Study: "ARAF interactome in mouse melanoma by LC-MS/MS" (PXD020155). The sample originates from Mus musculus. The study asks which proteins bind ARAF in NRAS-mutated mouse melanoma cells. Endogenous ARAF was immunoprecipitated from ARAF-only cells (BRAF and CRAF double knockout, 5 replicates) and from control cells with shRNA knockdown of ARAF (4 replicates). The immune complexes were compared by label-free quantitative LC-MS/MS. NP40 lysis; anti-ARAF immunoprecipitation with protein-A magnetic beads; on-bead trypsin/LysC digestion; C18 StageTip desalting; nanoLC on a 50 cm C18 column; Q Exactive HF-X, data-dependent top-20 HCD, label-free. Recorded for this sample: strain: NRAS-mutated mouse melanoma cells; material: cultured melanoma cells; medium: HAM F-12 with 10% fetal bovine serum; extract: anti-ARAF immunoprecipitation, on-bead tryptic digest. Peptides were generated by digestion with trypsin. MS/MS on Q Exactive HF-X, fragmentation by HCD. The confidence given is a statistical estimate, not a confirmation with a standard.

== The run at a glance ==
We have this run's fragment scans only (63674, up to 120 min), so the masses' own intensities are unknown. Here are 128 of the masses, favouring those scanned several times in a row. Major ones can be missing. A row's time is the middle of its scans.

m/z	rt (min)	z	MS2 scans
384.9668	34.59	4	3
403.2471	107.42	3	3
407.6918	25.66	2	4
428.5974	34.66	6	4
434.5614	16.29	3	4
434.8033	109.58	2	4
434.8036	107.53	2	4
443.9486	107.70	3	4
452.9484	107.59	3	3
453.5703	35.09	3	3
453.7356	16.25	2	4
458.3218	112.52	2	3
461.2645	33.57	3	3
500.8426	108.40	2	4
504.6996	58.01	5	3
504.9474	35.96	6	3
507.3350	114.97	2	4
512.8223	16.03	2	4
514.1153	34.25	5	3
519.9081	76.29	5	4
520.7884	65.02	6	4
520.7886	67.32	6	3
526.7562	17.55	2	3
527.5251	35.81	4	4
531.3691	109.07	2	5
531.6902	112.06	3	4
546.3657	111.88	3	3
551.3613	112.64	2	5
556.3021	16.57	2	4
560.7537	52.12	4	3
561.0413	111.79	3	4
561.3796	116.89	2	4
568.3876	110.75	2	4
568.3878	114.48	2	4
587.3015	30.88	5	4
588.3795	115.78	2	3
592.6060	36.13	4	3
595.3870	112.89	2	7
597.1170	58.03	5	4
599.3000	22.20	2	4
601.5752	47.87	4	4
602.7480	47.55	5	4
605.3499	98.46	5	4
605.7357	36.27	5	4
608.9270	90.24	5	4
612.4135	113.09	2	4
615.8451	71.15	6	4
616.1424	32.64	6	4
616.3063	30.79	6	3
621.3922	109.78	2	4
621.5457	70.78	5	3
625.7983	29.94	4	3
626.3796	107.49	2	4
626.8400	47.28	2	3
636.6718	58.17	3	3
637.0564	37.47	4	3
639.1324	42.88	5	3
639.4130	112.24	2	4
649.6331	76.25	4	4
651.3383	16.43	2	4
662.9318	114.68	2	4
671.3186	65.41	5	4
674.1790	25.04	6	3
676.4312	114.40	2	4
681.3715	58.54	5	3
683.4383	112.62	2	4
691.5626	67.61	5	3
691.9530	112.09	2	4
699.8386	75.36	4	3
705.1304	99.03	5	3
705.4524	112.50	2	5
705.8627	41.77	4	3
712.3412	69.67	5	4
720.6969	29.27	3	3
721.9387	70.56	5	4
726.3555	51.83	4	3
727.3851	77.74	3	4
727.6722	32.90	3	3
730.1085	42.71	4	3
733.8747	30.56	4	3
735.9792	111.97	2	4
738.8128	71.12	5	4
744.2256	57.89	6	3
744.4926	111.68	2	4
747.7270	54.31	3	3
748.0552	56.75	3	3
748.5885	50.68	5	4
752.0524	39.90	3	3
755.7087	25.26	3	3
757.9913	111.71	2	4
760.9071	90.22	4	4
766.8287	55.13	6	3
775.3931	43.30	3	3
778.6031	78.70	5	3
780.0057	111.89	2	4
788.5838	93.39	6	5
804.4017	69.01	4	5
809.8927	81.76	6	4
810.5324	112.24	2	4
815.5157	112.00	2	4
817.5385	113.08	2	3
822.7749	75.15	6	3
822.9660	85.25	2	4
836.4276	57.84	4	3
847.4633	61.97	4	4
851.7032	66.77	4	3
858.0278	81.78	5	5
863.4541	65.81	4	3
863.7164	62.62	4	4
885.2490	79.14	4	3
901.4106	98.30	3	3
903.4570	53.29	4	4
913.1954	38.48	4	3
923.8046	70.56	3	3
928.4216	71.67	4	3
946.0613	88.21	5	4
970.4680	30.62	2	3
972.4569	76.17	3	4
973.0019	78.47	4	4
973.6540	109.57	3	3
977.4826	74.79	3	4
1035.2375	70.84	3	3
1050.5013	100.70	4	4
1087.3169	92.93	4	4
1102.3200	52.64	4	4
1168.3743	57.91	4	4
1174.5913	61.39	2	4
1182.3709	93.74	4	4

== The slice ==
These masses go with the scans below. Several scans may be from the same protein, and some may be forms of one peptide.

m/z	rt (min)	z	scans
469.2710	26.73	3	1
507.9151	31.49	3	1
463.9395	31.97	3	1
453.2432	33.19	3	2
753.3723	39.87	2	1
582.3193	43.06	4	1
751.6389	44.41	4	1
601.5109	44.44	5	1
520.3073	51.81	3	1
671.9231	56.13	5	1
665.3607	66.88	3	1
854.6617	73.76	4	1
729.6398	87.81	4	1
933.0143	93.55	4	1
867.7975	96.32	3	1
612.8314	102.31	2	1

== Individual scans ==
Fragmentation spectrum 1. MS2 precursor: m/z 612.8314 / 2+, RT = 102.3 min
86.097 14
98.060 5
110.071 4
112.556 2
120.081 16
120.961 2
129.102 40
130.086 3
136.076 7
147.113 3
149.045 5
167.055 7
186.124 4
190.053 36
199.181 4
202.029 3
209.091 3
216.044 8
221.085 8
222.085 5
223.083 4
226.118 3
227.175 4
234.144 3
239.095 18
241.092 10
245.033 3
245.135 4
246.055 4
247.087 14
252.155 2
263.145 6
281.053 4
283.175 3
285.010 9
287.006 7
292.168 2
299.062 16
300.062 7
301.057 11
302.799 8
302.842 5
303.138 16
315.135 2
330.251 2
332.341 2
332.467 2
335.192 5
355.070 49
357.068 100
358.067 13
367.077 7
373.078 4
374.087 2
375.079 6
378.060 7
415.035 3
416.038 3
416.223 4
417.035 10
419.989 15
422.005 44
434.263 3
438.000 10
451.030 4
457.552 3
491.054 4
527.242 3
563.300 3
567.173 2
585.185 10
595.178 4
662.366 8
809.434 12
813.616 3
Fragment assignments: 86.097 -> imm(L/I) | 120.081 -> imm(F) | 129.102 -> y1-H2O | 130.086 -> y1-NH3 | 147.113 -> y1 | 190.053 -> b1 | 234.144 -> y2 | 303.138 -> b2 | 335.192 -> y3 | 416.223 -> b3 | 434.263 -> y4 | 563.300 -> b4 | 662.366 -> b5 | 809.434 -> y7
Best match: [Acetyl]-M[Oxidation]LLFVEVTSK (secure)
Protein: La-related protein 4 (Larp4, Q8BWW4)

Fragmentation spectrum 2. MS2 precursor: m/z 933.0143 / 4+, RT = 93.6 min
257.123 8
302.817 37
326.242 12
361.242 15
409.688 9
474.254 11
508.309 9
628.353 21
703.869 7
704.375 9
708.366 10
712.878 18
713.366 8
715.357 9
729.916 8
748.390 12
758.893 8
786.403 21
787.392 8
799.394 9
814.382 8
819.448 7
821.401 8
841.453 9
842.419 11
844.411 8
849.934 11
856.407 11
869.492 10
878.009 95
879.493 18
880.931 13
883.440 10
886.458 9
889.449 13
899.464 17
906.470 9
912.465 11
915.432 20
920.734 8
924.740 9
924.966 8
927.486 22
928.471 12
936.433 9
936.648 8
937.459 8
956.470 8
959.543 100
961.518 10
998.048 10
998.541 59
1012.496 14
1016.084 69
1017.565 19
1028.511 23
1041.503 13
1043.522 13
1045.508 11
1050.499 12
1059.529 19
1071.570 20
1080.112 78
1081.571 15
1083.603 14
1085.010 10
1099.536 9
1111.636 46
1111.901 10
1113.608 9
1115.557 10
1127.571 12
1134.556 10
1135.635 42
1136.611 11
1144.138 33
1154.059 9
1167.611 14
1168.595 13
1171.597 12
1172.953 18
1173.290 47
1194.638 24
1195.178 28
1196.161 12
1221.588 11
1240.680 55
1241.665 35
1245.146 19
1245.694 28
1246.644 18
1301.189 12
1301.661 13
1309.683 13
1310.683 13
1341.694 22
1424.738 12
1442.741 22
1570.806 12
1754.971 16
Fragment assignments: 257.123 -> internal QQ | 326.242 -> b3 | 361.242 -> y3 | 508.309 -> y4 | 712.878 -> b14-H2O^2 | 713.366 -> b14-NH3^2 | 849.934 -> b16^2 | 869.492 -> y15-NH3^2 | 878.009 -> y15^2 | 906.470 -> b17^2 | 927.486 -> b9 | 959.543 -> y16^2 | 998.541 -> b10 | 1016.084 -> y17^2 | 1071.570 -> b20-NH3^2 | 1080.112 -> y18^2 | 1111.636 -> b11 | 1127.571 -> b21-H2O^2 | 1135.635 -> y19-NH3^2 | 1136.611 -> b21^2 | 1144.138 -> y19^2 | 1172.953 -> y31^3 | 1173.290 -> y31^3 M+1 | 1194.638 -> y20^2 | 1240.680 -> b12 | 1301.189 -> y22-NH3^2 | 1309.683 -> y22^2 | 1341.694 -> b13 | 1424.738 -> b14-H2O | 1442.741 -> b14 | 1570.806 -> b15
Best match: LVLAGRMGEAIETTQQLYPSLLERNPNLLFTLK (probable)
Protein: Ran-binding protein 9 (Ranbp9, P69566)

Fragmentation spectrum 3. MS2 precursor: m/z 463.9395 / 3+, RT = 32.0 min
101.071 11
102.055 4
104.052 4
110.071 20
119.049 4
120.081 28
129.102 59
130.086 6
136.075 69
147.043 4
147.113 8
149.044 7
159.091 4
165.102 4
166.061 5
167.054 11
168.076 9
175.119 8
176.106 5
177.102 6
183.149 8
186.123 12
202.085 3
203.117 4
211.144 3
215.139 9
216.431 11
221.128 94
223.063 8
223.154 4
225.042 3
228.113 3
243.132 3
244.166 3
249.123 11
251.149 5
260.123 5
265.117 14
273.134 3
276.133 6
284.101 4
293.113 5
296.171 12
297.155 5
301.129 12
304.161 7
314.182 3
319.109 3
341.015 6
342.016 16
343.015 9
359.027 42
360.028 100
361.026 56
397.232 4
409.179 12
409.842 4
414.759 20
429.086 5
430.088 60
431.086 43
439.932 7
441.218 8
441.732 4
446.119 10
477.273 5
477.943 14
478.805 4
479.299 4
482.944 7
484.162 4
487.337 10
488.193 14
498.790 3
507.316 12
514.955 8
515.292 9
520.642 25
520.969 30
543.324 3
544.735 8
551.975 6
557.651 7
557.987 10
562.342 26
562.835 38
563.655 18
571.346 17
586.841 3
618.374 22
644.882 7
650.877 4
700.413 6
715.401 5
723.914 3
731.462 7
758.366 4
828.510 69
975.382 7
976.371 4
Fragment assignments: 101.071 -> imm(Q) | 104.052 -> imm(M) | 120.081 -> imm(F) | 129.102 -> y1-H2O | 130.086 -> y1-NH3 | 147.113 -> y1 | 221.128 -> a2 | 249.123 -> b2 | 314.182 -> internal QGK | 414.759 -> y7^2 | 478.805 -> y8^2 | 487.337 -> y4 | 507.316 -> y9^2 | 562.835 -> y10-NH3^2 | 571.346 -> y10^2 | 618.374 -> y5 | 644.882 -> y11^2 | 731.462 -> y6 | 828.510 -> y7
Best match: TFQGKPIMARIK (secure)
Protein: La-related protein 4 (Larp4, Q8BWW4)

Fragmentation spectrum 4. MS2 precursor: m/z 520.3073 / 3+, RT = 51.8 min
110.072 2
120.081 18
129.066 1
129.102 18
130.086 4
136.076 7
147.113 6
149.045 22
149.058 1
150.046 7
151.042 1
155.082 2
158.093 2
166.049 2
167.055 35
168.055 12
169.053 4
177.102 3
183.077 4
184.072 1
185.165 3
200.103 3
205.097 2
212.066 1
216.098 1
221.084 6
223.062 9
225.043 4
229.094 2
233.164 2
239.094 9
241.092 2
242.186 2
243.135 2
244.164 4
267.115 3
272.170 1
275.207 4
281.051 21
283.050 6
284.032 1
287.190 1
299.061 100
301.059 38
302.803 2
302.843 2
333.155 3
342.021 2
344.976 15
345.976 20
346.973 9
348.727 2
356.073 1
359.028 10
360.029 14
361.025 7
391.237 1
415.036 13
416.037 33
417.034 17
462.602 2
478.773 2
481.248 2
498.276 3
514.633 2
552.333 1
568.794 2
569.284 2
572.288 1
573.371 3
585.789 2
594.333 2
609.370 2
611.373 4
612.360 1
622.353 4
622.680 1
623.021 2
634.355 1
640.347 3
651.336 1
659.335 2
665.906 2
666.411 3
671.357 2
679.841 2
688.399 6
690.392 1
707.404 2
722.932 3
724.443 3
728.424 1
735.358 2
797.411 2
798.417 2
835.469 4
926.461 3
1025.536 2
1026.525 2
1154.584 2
Fragment assignments: 120.081 -> imm(F) | 129.102 -> y1-H2O | 130.086 -> y1-NH3 | 147.113 -> y1 | 212.066 -> b2-NH3 | 229.094 -> b2 | 275.207 -> y2 | 287.190 -> y5^2 | 481.248 -> b4-NH3 | 498.276 -> b4 | 514.633 -> parent-NH3^3 | 573.371 -> y5 | 594.333 -> b5-NH3 | 609.370 -> y10^2 | 611.373 -> b5 | 665.906 -> y11^2 | 666.411 -> y11^2 M+1 | 688.399 -> y6 | 722.932 -> y12^2 | 724.443 -> b6 | 835.469 -> y7 | 1154.584 -> b10-NH3
Best match: NNLRILFDNAIKK (probable)
Protein: Asparagine synthetase [glutamine-hydrolyzing] (Asns, Q61024)
Another precursor seems to contribute: AQGFQVEYKDFPK (3+, m/z 519.60): 200.103 -> b2 | 244.164 -> y2 | 391.237 -> y3 | 634.355 -> y5 | 926.461 -> y7 | 1025.536 -> y8

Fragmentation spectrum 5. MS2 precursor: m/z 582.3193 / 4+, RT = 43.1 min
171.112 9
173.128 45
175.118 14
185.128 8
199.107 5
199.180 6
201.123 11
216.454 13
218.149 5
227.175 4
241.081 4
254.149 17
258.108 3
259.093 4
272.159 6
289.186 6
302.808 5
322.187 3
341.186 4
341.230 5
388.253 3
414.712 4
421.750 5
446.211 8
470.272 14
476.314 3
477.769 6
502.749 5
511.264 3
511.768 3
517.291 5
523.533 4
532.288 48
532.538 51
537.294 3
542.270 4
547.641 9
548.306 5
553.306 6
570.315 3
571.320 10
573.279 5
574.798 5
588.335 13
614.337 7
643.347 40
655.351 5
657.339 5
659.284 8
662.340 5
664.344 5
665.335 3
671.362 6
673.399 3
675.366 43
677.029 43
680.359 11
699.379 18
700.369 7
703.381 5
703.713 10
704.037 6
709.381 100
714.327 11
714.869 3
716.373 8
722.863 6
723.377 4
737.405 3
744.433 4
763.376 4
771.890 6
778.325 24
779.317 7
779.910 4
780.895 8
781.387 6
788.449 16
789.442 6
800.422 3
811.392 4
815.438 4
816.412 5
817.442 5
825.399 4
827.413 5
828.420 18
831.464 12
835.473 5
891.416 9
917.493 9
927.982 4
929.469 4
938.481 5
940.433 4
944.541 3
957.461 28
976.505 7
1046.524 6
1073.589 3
Fragment assignments: no assignments
Best match: unassigned

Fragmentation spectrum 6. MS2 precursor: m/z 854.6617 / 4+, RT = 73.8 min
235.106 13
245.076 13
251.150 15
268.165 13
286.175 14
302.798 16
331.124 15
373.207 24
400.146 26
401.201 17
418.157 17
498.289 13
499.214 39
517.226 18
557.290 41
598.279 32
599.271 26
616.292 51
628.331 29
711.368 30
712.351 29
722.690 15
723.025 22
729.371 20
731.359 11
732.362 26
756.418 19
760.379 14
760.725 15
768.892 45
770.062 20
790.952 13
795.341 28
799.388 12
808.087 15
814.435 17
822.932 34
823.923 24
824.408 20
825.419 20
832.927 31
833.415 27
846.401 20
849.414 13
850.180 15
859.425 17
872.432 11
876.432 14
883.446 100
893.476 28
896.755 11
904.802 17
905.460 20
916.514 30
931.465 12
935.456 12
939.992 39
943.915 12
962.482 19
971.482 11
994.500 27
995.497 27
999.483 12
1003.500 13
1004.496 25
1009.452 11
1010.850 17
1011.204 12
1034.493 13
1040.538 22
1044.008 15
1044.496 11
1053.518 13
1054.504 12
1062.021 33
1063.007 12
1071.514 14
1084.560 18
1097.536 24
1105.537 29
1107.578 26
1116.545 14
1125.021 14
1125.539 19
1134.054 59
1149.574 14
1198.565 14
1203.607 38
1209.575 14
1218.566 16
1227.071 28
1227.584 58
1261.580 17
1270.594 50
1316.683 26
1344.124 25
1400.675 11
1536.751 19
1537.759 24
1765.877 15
Fragment assignments: 235.106 -> internal FS | 245.076 -> internal DE | 268.165 -> internal SVV-H2O | 286.175 -> internal SVV | 331.124 -> b3 | 373.207 -> y3 | 400.146 -> b4-H2O | 401.201 -> internal DSVV | 418.157 -> b4 | 499.214 -> b5-H2O | 517.226 -> b5 | 557.290 -> y5 | 598.279 -> b6-H2O | 599.271 -> b6-NH3 | 616.292 -> b6 | 628.331 -> y6 | 711.368 -> b7-H2O | 712.351 -> b7-NH3 | 729.371 -> b7 | 756.418 -> y7 | 760.379 -> y13-NH3^2 | 768.892 -> y13^2 | 799.388 -> y21^3 | 823.923 -> y14-H2O^2 | 824.408 -> y14-NH3^2 | 832.927 -> y14^2 | 859.425 -> b8-NH3 | 876.432 -> b8 | 883.446 -> y15^2 | 893.476 -> y8 | 931.465 -> y16-NH3^2 | 939.992 -> y16^2 | 995.497 -> y17-H2O^2 | 1004.496 -> y17^2 | 1040.538 -> y9 | 1053.518 -> y18-NH3^2 | 1062.021 -> y18^2 | 1105.537 -> y19^2 | 1125.021 -> y20-H2O^2 | 1125.539 -> y20-NH3^2 | 1134.054 -> y20^2 | 1198.565 -> y21^2 | 1203.607 -> y10 | 1218.566 -> y22-NH3^2 | 1227.071 -> y22^2 | 1261.580 -> y23-H2O^2 | 1270.594 -> y23^2 | 1316.683 -> y11 | 1344.124 -> y24^2 | 1400.675 -> y25^2 | 1536.751 -> y13 | 1537.759 -> y13 M+1 | 1765.877 -> y15
Best match: NTDSVVIFSGEGSDELTQGYIYFHKAPSPEK (secure)
Protein: Asparagine synthetase [glutamine-hydrolyzing] (Asns, Q61024)

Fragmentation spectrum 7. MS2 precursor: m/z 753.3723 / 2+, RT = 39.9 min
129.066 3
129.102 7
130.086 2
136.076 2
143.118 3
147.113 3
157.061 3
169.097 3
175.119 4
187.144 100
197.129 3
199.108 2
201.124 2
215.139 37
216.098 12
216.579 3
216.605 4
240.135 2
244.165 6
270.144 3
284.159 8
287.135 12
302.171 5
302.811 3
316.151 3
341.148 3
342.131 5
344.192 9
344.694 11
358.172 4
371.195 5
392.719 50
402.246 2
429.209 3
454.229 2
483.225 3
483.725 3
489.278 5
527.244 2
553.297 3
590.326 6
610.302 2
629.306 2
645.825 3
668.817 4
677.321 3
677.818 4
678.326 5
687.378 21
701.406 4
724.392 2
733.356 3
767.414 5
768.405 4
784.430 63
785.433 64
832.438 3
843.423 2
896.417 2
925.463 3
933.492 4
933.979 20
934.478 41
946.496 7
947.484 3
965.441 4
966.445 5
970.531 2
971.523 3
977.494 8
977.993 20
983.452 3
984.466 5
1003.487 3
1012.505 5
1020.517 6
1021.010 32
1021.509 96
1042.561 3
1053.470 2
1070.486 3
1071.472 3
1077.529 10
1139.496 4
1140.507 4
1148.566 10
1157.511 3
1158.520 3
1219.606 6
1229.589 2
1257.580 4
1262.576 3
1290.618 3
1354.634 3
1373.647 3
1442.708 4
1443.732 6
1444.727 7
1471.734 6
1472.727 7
Fragment assignments: 129.102 -> y1-H2O | 130.086 -> y1-NH3 | 147.113 -> y1 | 216.098 -> b2 | 244.165 -> y2 | 287.135 -> b3 | 341.148 -> b4-NH3 | 358.172 -> b4 | 429.209 -> b5 | 610.302 -> y11^2 | 645.825 -> y12^2 | 701.406 -> y6 | 946.496 -> y8 | 1077.529 -> y9 | 1148.566 -> y10 | 1219.606 -> y11 | 1262.576 -> b12
Best match: TNAAAMNMGRPFPK (probable)
Protein: La-related protein 4 (Larp4, Q8BWW4)
Another precursor seems to contribute: TLSSPSNRPSGEASVPPTSAVGR (3+, m/z 752.05): 175.119 -> y1 | 215.139 -> b2 | 302.171 -> b3 | 402.246 -> y4 | 489.278 -> y5 | 590.326 -> y6 | 687.378 -> y7 | 784.430 -> y8 | 970.531 -> y10

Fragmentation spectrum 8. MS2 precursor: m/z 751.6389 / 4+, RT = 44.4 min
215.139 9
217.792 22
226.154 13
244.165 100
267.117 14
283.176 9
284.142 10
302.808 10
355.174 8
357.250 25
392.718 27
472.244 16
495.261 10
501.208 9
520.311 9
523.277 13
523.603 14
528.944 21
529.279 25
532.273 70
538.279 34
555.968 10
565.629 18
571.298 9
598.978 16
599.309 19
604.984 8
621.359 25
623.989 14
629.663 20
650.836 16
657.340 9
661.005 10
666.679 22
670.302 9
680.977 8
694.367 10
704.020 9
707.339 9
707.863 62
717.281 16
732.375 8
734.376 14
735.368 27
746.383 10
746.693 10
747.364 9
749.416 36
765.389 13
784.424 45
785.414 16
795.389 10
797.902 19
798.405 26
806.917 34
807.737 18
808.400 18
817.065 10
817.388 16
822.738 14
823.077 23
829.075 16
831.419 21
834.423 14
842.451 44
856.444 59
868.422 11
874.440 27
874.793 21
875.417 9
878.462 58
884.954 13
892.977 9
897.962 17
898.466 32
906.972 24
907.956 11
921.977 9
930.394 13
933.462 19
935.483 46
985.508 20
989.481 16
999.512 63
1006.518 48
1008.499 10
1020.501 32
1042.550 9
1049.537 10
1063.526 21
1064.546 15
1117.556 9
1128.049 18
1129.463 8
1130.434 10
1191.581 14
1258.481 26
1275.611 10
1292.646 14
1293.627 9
Fragment assignments: 226.154 -> y2-H2O | 244.165 -> y2 | 357.250 -> y3 | 472.244 -> b12^3 | 495.261 -> b9-H2O^2 | 520.311 -> y4 | 538.279 -> b14^3 | 571.298 -> b15^3 | 604.984 -> b16^3 | 621.359 -> y5 | 623.989 -> b17^3 | 650.836 -> b11^2 | 666.679 -> b18^3 | 707.863 -> b12^2 | 749.416 -> y6 | 797.902 -> b14-H2O^2 | 798.405 -> b14-NH3^2 | 806.917 -> b14^2 | 856.444 -> b15^2 | 878.462 -> b8 | 897.962 -> b16-H2O^2 | 898.466 -> b16-NH3^2 | 906.972 -> b16^2 | 935.483 -> b17^2 | 989.481 -> y8-NH3 | 999.512 -> b18^2 | 1006.518 -> y8 | 1063.526 -> b19^2 | 1117.556 -> y9-NH3 | 1128.049 -> b20^2 | 1191.581 -> y10 | 1275.611 -> y11-NH3 | 1292.646 -> y11
Best match: SSSRIFLSERHNPTVTGQQEQTYLPK (probable)
Protein: La-related protein 4 (Larp4, Q8BWW4)

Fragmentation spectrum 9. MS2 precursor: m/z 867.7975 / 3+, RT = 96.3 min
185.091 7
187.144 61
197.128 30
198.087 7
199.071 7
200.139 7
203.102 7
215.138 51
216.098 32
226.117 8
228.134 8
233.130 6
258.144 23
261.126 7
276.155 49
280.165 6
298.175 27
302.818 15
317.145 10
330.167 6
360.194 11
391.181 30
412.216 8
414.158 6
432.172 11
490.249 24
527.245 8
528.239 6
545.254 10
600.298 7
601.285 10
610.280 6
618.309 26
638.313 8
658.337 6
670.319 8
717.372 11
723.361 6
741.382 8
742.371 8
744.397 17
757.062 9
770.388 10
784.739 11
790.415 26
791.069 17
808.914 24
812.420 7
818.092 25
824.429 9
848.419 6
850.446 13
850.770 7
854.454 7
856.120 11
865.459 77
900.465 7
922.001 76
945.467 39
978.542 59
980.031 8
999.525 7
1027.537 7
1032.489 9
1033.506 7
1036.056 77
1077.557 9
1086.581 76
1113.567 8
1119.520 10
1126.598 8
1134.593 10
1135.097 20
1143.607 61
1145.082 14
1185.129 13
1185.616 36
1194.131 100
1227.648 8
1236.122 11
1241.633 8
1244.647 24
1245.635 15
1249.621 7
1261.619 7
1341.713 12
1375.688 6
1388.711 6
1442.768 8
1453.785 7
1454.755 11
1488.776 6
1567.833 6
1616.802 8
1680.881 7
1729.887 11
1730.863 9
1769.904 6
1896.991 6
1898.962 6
Fragment assignments: 185.091 -> internal SP | 187.144 -> a2 | 197.128 -> b2-H2O | 198.087 -> internal TN-H2O | 200.139 -> internal VQ-CO | 203.102 -> internal TT | 215.138 -> b2 | 216.098 -> internal TN | 228.134 -> internal VQ | 258.144 -> y2-H2O | 276.155 -> y2 | 298.175 -> b3-H2O | 317.145 -> internal TTN | 330.167 -> internal TDL | 391.181 -> y3 | 412.216 -> b4-H2O | 432.172 -> internal TNTD | 490.249 -> y4 | 600.298 -> y5-H2O | 601.285 -> y5-NH3 | 618.309 -> y5 | 638.313 -> y11^2 | 670.319 -> internal PMVQVD | 717.372 -> y6 | 741.382 -> b7-H2O | 742.371 -> b7-NH3 | 744.397 -> y13^2 | 808.914 -> y14^2 | 848.419 -> y7 | 854.454 -> b8-H2O | 865.459 -> y15^2 | 922.001 -> y16^2 | 945.467 -> y8 | 978.542 -> y17^2 | 1027.537 -> y18-NH3^2 | 1032.489 -> y9 | 1036.056 -> y18^2 | 1077.557 -> y19-H2O^2 | 1086.581 -> y19^2 | 1119.520 -> y10 | 1134.593 -> y20-H2O^2 | 1135.097 -> y20-NH3^2 | 1143.607 -> y20^2 | 1185.129 -> y21-H2O^2 | 1185.616 -> y21-NH3^2 | 1194.131 -> y21^2 | 1236.122 -> y22-NH3^2 | 1244.647 -> y22^2 | 1388.711 -> y12 | 1616.802 -> y14 | 1729.887 -> y15
Best match: LTTNTDLILEVLRSSPMVQVDEK (secure)
Protein: La-related protein 4 (Larp4, Q8BWW4)

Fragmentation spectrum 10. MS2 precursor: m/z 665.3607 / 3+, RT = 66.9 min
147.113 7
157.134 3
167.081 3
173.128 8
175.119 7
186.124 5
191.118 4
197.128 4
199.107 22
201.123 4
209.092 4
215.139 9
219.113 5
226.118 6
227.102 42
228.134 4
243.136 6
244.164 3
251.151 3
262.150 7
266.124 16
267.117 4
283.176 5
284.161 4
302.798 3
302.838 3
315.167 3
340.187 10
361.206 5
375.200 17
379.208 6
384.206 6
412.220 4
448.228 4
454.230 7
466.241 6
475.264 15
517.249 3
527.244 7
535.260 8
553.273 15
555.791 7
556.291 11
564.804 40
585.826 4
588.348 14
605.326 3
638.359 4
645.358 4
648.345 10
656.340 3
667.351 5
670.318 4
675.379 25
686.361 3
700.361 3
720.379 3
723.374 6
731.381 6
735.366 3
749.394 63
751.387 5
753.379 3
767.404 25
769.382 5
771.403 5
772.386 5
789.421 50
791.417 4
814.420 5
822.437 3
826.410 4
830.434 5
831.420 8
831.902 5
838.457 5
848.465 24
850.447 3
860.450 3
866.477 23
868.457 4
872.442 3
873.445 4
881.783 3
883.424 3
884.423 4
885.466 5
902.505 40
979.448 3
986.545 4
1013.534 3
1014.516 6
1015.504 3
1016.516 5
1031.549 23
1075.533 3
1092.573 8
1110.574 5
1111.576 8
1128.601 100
Fragment assignments: 173.128 -> internal LS-CO | 175.119 -> y1 | 197.128 -> internal VP | 199.107 -> internal PE-CO | 201.123 -> internal LS | 209.092 -> internal PE-H2O | 215.139 -> internal LT | 227.102 -> internal PE | 228.134 -> internal LN | 243.136 -> internal EL | 262.150 -> y2 | 266.124 -> b2 | 315.167 -> internal LNS | 340.187 -> internal PEL | 375.200 -> b7-H2O^2 | 379.208 -> b3 | 384.206 -> b7^2 | 448.228 -> b4-H2O | 454.230 -> internal PELN | 466.241 -> b4 | 475.264 -> y4 | 535.260 -> b5-H2O | 553.273 -> b5 | 556.291 -> y10-NH3^2 | 564.804 -> y10^2 | 588.348 -> y5 | 648.345 -> b6-H2O | 675.379 -> y6 | 749.394 -> b7-H2O | 767.404 -> b7 | 789.421 -> y7 | 848.465 -> b8-H2O | 866.477 -> b8 | 902.505 -> y8 | 1013.534 -> y9-H2O | 1014.516 -> y9-NH3 | 1031.549 -> y9 | 1075.533 -> b10-NH3 | 1092.573 -> b10 | 1111.576 -> y10-NH3 | 1128.601 -> y10
Best match: HQLSSLTVPELNSLNVSR (secure)
Protein: Ran-binding protein 9 (Ranbp9, P69566)

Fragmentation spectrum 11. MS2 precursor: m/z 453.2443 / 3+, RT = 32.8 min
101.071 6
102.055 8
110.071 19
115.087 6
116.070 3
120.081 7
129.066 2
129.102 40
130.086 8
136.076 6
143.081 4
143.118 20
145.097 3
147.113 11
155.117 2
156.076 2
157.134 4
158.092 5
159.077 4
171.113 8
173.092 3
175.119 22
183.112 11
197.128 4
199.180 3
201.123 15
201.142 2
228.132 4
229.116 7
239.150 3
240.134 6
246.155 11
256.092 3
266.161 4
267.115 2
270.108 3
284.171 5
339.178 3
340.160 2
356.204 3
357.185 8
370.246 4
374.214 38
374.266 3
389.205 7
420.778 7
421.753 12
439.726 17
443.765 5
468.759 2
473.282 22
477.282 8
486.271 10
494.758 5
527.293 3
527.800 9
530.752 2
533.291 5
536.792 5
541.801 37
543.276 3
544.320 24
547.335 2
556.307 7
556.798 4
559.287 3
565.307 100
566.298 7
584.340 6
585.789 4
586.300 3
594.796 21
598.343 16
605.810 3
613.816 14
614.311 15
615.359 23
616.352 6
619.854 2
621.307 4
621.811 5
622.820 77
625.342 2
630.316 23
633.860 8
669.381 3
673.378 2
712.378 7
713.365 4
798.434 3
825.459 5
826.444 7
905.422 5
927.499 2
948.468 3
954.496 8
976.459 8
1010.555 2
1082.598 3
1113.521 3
Fragment assignments: 102.055 -> imm(E) | 158.092 -> y1-NH3 | 175.119 -> y1 | 201.123 -> a2 | 229.116 -> b2 | 421.753 -> y7^2 | 486.271 -> y8^2 | 527.800 -> y9-H2O^2 | 536.792 -> y9^2 | 556.307 -> y10-H2O^2 | 556.798 -> y10-NH3^2 | 565.307 -> y10^2 | 598.343 -> y5-NH3 | 613.816 -> y11-H2O^2 | 614.311 -> y11-NH3^2 | 615.359 -> y5 | 622.820 -> y11^2 | 712.378 -> y6-NH3 | 825.459 -> y7-NH3 | 954.496 -> y8-NH3
Best match: LDGTEINGRNIR (secure)
Protein: Serine/arginine-rich splicing factor 6 (Srsf6, Q3TWW8)
Another precursor seems to contribute: KQLVAREQEIAAVQAR (4+, m/z 453.26): 246.155 -> y2 | 370.246 -> b3 | 374.214 -> y3 | 473.282 -> y4 | 544.320 -> y5 | 1082.598 -> b9

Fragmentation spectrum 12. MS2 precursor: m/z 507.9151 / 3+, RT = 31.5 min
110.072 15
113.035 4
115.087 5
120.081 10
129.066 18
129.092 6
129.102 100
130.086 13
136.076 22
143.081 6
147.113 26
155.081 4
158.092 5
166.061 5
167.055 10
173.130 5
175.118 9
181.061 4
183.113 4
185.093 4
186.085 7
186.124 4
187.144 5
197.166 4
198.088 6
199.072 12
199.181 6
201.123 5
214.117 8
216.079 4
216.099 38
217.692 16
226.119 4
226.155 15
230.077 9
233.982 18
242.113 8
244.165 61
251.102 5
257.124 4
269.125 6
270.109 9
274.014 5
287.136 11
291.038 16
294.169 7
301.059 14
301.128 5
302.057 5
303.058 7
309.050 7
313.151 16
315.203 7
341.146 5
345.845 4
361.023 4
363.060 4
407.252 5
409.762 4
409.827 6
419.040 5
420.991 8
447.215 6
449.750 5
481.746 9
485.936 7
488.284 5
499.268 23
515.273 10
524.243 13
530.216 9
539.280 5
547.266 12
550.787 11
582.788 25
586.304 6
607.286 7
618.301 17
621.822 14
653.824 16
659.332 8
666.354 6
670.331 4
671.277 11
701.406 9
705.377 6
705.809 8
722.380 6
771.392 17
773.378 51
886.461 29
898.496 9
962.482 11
Against scan 7, the neutral mass is about 15.99 Da heavier. Recurring here: scan 7's b2, b3, y1, y2 and y6. Shifted by that mass, divided by the ion's charge: scan 7's y8 to 962.482, y11^2 to 618.301, y12^2 to 653.824.
Fragment assignments: 120.081 -> imm(F) | 129.102 -> y1-H2O | 130.086 -> y1-NH3 | 147.113 -> y1 | 198.088 -> b2-H2O | 199.072 -> b2-NH3 | 214.117 -> internal AAA | 216.099 -> b2 | 226.155 -> y2-H2O | 244.165 -> y2 | 257.124 -> internal NAA | 269.125 -> b3-H2O | 270.109 -> b3-NH3 | 287.136 -> b3 | 341.146 -> b4-NH3 | 449.750 -> y8-CH4SO^2 | 481.746 -> y8^2 | 488.284 -> y4 | 547.266 -> y9^2 | 550.787 -> y10-CH4SO^2 | 582.788 -> y10^2 | 586.304 -> y11-CH4SO^2 | 618.301 -> y11^2 | 621.822 -> y12-CH4SO^2 | 653.824 -> y12^2 | 701.406 -> y6 | 962.482 -> y8
Best match: TNAAAMNM[Oxidation]GRPFPK (secure)
Protein: La-related protein 4 (Larp4, Q8BWW4)
Another precursor seems to contribute: KLNESQAPK (2+, m/z 507.78): 315.203 -> y3 | 659.332 -> y6 | 773.378 -> y7 | 886.461 -> y8

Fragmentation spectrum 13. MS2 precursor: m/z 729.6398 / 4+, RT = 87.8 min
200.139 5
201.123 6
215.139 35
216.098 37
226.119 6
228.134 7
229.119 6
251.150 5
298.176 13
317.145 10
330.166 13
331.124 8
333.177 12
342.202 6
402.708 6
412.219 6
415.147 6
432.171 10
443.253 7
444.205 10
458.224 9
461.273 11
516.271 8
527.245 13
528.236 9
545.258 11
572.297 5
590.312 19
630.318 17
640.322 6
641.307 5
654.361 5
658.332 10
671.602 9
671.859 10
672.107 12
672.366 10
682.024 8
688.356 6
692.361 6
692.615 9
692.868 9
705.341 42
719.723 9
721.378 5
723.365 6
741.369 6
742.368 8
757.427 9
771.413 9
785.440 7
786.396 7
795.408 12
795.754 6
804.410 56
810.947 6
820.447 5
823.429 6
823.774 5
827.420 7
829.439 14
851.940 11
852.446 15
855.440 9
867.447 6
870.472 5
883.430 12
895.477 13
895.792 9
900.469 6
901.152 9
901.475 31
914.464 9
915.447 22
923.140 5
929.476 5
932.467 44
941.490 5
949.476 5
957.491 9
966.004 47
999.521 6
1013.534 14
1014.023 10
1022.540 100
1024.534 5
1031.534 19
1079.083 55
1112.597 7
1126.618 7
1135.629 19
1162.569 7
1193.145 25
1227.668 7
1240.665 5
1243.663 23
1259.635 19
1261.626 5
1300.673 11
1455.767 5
Relative to scan 9, the neutral mass is about 314.16 Da heavier. Recurring here: that scan's b2. Moved by the same mass: that scan's y2 to 590.312 (y5 here), y3 to 705.341 (y6 here), y4 to 804.410 (y7 here), y5 to 932.467 (y8 here), y6 to 1031.534 (y9 here).
Fragment assignments: 200.139 -> internal VQ-CO | 201.123 -> internal DL-CO | 215.139 -> b2 | 216.098 -> internal TN | 228.134 -> internal VQ | 229.119 -> internal DL | 298.176 -> b3-H2O | 317.145 -> internal TTN | 330.166 -> internal TDL | 331.124 -> internal NTD | 333.177 -> y3 | 342.202 -> internal DLI | 402.708 -> y7^2 | 412.219 -> b4-H2O | 432.171 -> internal TNTD | 443.253 -> y4-H2O | 444.205 -> internal NTDL | 458.224 -> y8-NH3^2 | 461.273 -> y4 | 516.271 -> y9^2 | 572.297 -> y5-H2O | 590.312 -> y5 | 630.318 -> y11^2 | 682.024 -> y18^3 | 705.341 -> y6 | 719.723 -> y19^3 | 741.369 -> b7-H2O | 742.368 -> b7-NH3 | 757.427 -> y20^3 | 785.440 -> b14^2 | 786.396 -> y7-H2O | 795.408 -> y14^2 | 795.754 -> y21^3 | 804.410 -> y7 | 820.447 -> b15-NH3^2 | 829.439 -> y22^3 | 851.940 -> y15^2 | 852.446 -> y15^2 M+1 | 855.440 -> b8-NH3 | 867.447 -> y23^3 | 901.152 -> y24^3 | 901.475 -> y16^2 | 914.464 -> y8-H2O | 915.447 -> y8-NH3 | 932.467 -> y8 | 957.491 -> y17-NH3^2 | 966.004 -> y17^2 | 1013.534 -> y9-H2O | 1014.023 -> y18-NH3^2 | 1022.540 -> y18^2 | 1031.534 -> y9 | 1079.083 -> y19^2 | 1126.618 -> y20-H2O^2 | 1135.629 -> y20^2 | 1162.569 -> y10 | 1193.145 -> y21^2 | 1243.663 -> y22^2 | 1259.635 -> y11 | 1300.673 -> y23^2
Best match: LTTNTDLILEVLRSSPMVQVDEKGEK (secure)
Protein: La-related protein 4 (Larp4, Q8BWW4)

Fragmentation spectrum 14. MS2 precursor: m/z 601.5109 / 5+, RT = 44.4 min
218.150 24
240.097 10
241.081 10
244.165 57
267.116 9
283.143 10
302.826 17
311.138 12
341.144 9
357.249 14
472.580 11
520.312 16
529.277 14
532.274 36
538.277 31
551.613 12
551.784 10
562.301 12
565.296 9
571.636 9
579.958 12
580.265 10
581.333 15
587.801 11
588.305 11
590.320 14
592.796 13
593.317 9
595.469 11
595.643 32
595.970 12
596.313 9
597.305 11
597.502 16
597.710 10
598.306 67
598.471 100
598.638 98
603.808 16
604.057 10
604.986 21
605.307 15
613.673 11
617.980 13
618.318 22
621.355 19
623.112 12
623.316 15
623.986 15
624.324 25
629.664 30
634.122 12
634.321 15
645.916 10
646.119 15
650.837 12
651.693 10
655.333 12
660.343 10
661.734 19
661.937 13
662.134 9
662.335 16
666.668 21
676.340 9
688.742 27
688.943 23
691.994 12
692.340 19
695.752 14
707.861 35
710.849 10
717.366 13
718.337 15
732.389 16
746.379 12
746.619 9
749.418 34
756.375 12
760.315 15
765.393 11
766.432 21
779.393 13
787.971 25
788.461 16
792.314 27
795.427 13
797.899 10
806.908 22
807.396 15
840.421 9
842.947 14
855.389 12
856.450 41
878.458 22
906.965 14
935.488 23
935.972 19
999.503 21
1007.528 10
The same neutral mass as scan 8, in a different charge state and at about the same time. Recurring here: scan 8's b17^3, b18^2, b18^3, y2, y3, y4, y5 and y6.
Fragment assignments: 244.165 -> y2 | 357.249 -> y3 | 520.312 -> y4 | 538.277 -> b14^3 | 587.801 -> y10-NH3^2 | 588.305 -> y10-NH3^2 M+1 | 596.313 -> y10^2 | 604.986 -> b16^3 | 621.355 -> y5 | 623.986 -> b17^3 | 624.324 -> b17^3 M+1 | 650.837 -> b11^2 | 660.343 -> b6-H2O | 666.668 -> b18^3 | 707.861 -> b12^2 | 732.389 -> y6-NH3 | 749.418 -> y6 | 756.375 -> b13^2 | 795.427 -> y14^2 | 797.899 -> b14-H2O^2 | 806.908 -> b14^2 | 856.450 -> b15^2 | 878.458 -> b8 | 906.965 -> b16^2 | 935.488 -> b17^2 | 999.503 -> b18^2 | 1007.528 -> b9
Best match: SSSRIFLSERHNPTVTGQQEQTYLPK (secure)
Protein: La-related protein 4 (Larp4, Q8BWW4)

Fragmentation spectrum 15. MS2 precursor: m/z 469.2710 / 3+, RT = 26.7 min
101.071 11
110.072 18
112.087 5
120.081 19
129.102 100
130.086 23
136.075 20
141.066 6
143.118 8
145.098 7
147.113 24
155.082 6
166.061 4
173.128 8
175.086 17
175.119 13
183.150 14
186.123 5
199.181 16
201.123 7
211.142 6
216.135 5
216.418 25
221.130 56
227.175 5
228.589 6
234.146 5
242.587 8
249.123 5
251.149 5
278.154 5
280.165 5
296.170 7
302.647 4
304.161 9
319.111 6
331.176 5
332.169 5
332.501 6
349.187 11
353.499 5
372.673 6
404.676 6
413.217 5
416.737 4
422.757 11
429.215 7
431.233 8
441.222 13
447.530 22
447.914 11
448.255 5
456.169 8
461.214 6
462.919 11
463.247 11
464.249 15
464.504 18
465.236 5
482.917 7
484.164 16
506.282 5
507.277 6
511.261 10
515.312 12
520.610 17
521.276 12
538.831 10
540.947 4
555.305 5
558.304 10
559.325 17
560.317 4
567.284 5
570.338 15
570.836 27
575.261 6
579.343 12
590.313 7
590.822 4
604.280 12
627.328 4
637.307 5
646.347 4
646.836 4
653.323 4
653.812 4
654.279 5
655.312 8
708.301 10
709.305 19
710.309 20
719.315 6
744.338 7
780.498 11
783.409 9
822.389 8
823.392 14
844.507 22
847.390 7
Against scan 3, the neutral mass is about 15.99 Da heavier. Shared peaks include scan 3's b2 and y1. Moved by the same mass, divided by the ion's charge: that scan's y7 to 844.507, y7^2 to 422.757, y9^2 to 515.312, y10^2 to 579.343.
Fragment assignments: 101.071 -> imm(Q) | 112.087 -> imm(R-NH3) | 120.081 -> imm(F) | 129.102 -> y1-H2O | 130.086 -> y1-NH3 | 147.113 -> y1 | 221.130 -> a2 | 249.123 -> b2 | 349.187 -> a3 | 422.757 -> y7^2 | 429.215 -> internal PIM[Oxidation]A | 515.312 -> y9^2 | 570.836 -> y10-NH3^2 | 579.343 -> y10^2 | 844.507 -> y7
Best match: TFQGKPIM[Oxidation]ARIK (probable)
Protein: La-related protein 4 (Larp4, Q8BWW4)

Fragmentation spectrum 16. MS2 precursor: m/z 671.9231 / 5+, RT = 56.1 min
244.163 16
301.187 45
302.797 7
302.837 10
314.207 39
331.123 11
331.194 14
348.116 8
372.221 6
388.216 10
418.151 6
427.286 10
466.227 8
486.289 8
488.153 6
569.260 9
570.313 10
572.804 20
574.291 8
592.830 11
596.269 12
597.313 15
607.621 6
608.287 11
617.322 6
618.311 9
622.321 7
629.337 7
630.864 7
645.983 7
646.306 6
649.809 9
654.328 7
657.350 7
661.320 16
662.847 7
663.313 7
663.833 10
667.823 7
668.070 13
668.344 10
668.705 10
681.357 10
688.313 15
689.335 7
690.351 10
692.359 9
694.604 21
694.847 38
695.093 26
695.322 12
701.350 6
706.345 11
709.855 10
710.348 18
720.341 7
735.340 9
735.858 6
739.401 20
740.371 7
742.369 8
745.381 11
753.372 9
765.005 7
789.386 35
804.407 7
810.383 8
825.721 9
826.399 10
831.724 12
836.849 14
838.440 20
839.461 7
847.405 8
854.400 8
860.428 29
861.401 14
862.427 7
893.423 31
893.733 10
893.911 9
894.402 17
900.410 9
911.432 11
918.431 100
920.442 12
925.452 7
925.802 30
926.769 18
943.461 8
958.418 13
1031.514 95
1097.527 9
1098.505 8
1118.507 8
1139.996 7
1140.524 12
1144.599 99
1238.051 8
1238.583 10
Fragment assignments: 301.187 -> y3 | 331.123 -> b3 | 372.221 -> y4 | 418.151 -> b4 | 607.621 -> y18^3 | 661.320 -> y13^2 | 692.359 -> y7-NH3 | 701.350 -> y14-NH3^2 | 709.855 -> y14^2 | 753.372 -> y15^2 | 810.383 -> y16-NH3^2 | 860.428 -> y25^3 | 862.427 -> y17^2 | 893.423 -> y26^3 | 925.802 -> y27^3
Best match: SQDSYPVSPRPFSSPSMSPSHGMSIHSLAPGK (probable)
Protein: Ran-binding protein 9 (Ranbp9, P69566)
Another precursor seems to contribute: TVIIEQSWGSPK (2+, m/z 672.86): 244.163 -> y2 | 314.207 -> b3 | 331.194 -> y3 | 388.216 -> y4 | 427.286 -> b4 | 574.291 -> y5 | 789.386 -> y7 | 1031.514 -> y9

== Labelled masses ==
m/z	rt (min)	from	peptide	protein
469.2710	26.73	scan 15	TFQGKPIM[Oxidation]ARIK	Larp4
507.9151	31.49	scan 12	TNAAAMNM[Oxidation]GRPFPK	Larp4
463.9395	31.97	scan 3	TFQGKPIMARIK	Larp4
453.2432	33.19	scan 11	LDGTEINGRNIR	Srsf6
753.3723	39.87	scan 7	TNAAAMNMGRPFPK	Larp4
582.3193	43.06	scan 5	unlabelled	-
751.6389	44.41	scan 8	SSSRIFLSERHNPTVTGQQEQTYLPK	Larp4
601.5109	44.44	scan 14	SSSRIFLSERHNPTVTGQQEQTYLPK	Larp4
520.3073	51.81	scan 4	NNLRILFDNAIKK	Asns
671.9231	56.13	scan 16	SQDSYPVSPRPFSSPSMSPSHGMSIHSLAPGK	Ranbp9
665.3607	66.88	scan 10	HQLSSLTVPELNSLNVSR	Ranbp9
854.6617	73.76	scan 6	NTDSVVIFSGEGSDELTQGYIYFHKAPSPEK	Asns
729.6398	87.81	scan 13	LTTNTDLILEVLRSSPMVQVDEKGEK	Larp4
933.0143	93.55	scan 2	LVLAGRMGEAIETTQQLYPSLLERNPNLLFTLK	Ranbp9
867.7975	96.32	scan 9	LTTNTDLILEVLRSSPMVQVDEK	Larp4
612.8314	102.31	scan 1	[Acetyl]-M[Oxidation]LLFVEVTSK	Larp4

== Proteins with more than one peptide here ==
- Scans 1, 3, 7, 8, 9, 12, 13, 14 and 15: 6 peptides of La-related protein 4 (Larp4, Q8BWW4). These scans cover residues 1-10, 162-187, 257-268, 354-367 and 398-423 of its 719 residues.
- Scans 2, 10 and 16: 3 peptides of Ran-binding protein 9 (Ranbp9, P69566). These scans cover residues 338-370, 395-426 and 456-473 of its 653 residues.
- Scans 4 and 6: 2 peptides of Asparagine synthetase [glutamine-hydrolyzing] (Asns, Q61024). These scans cover residues 233-245 and 355-385 of its 561 residues.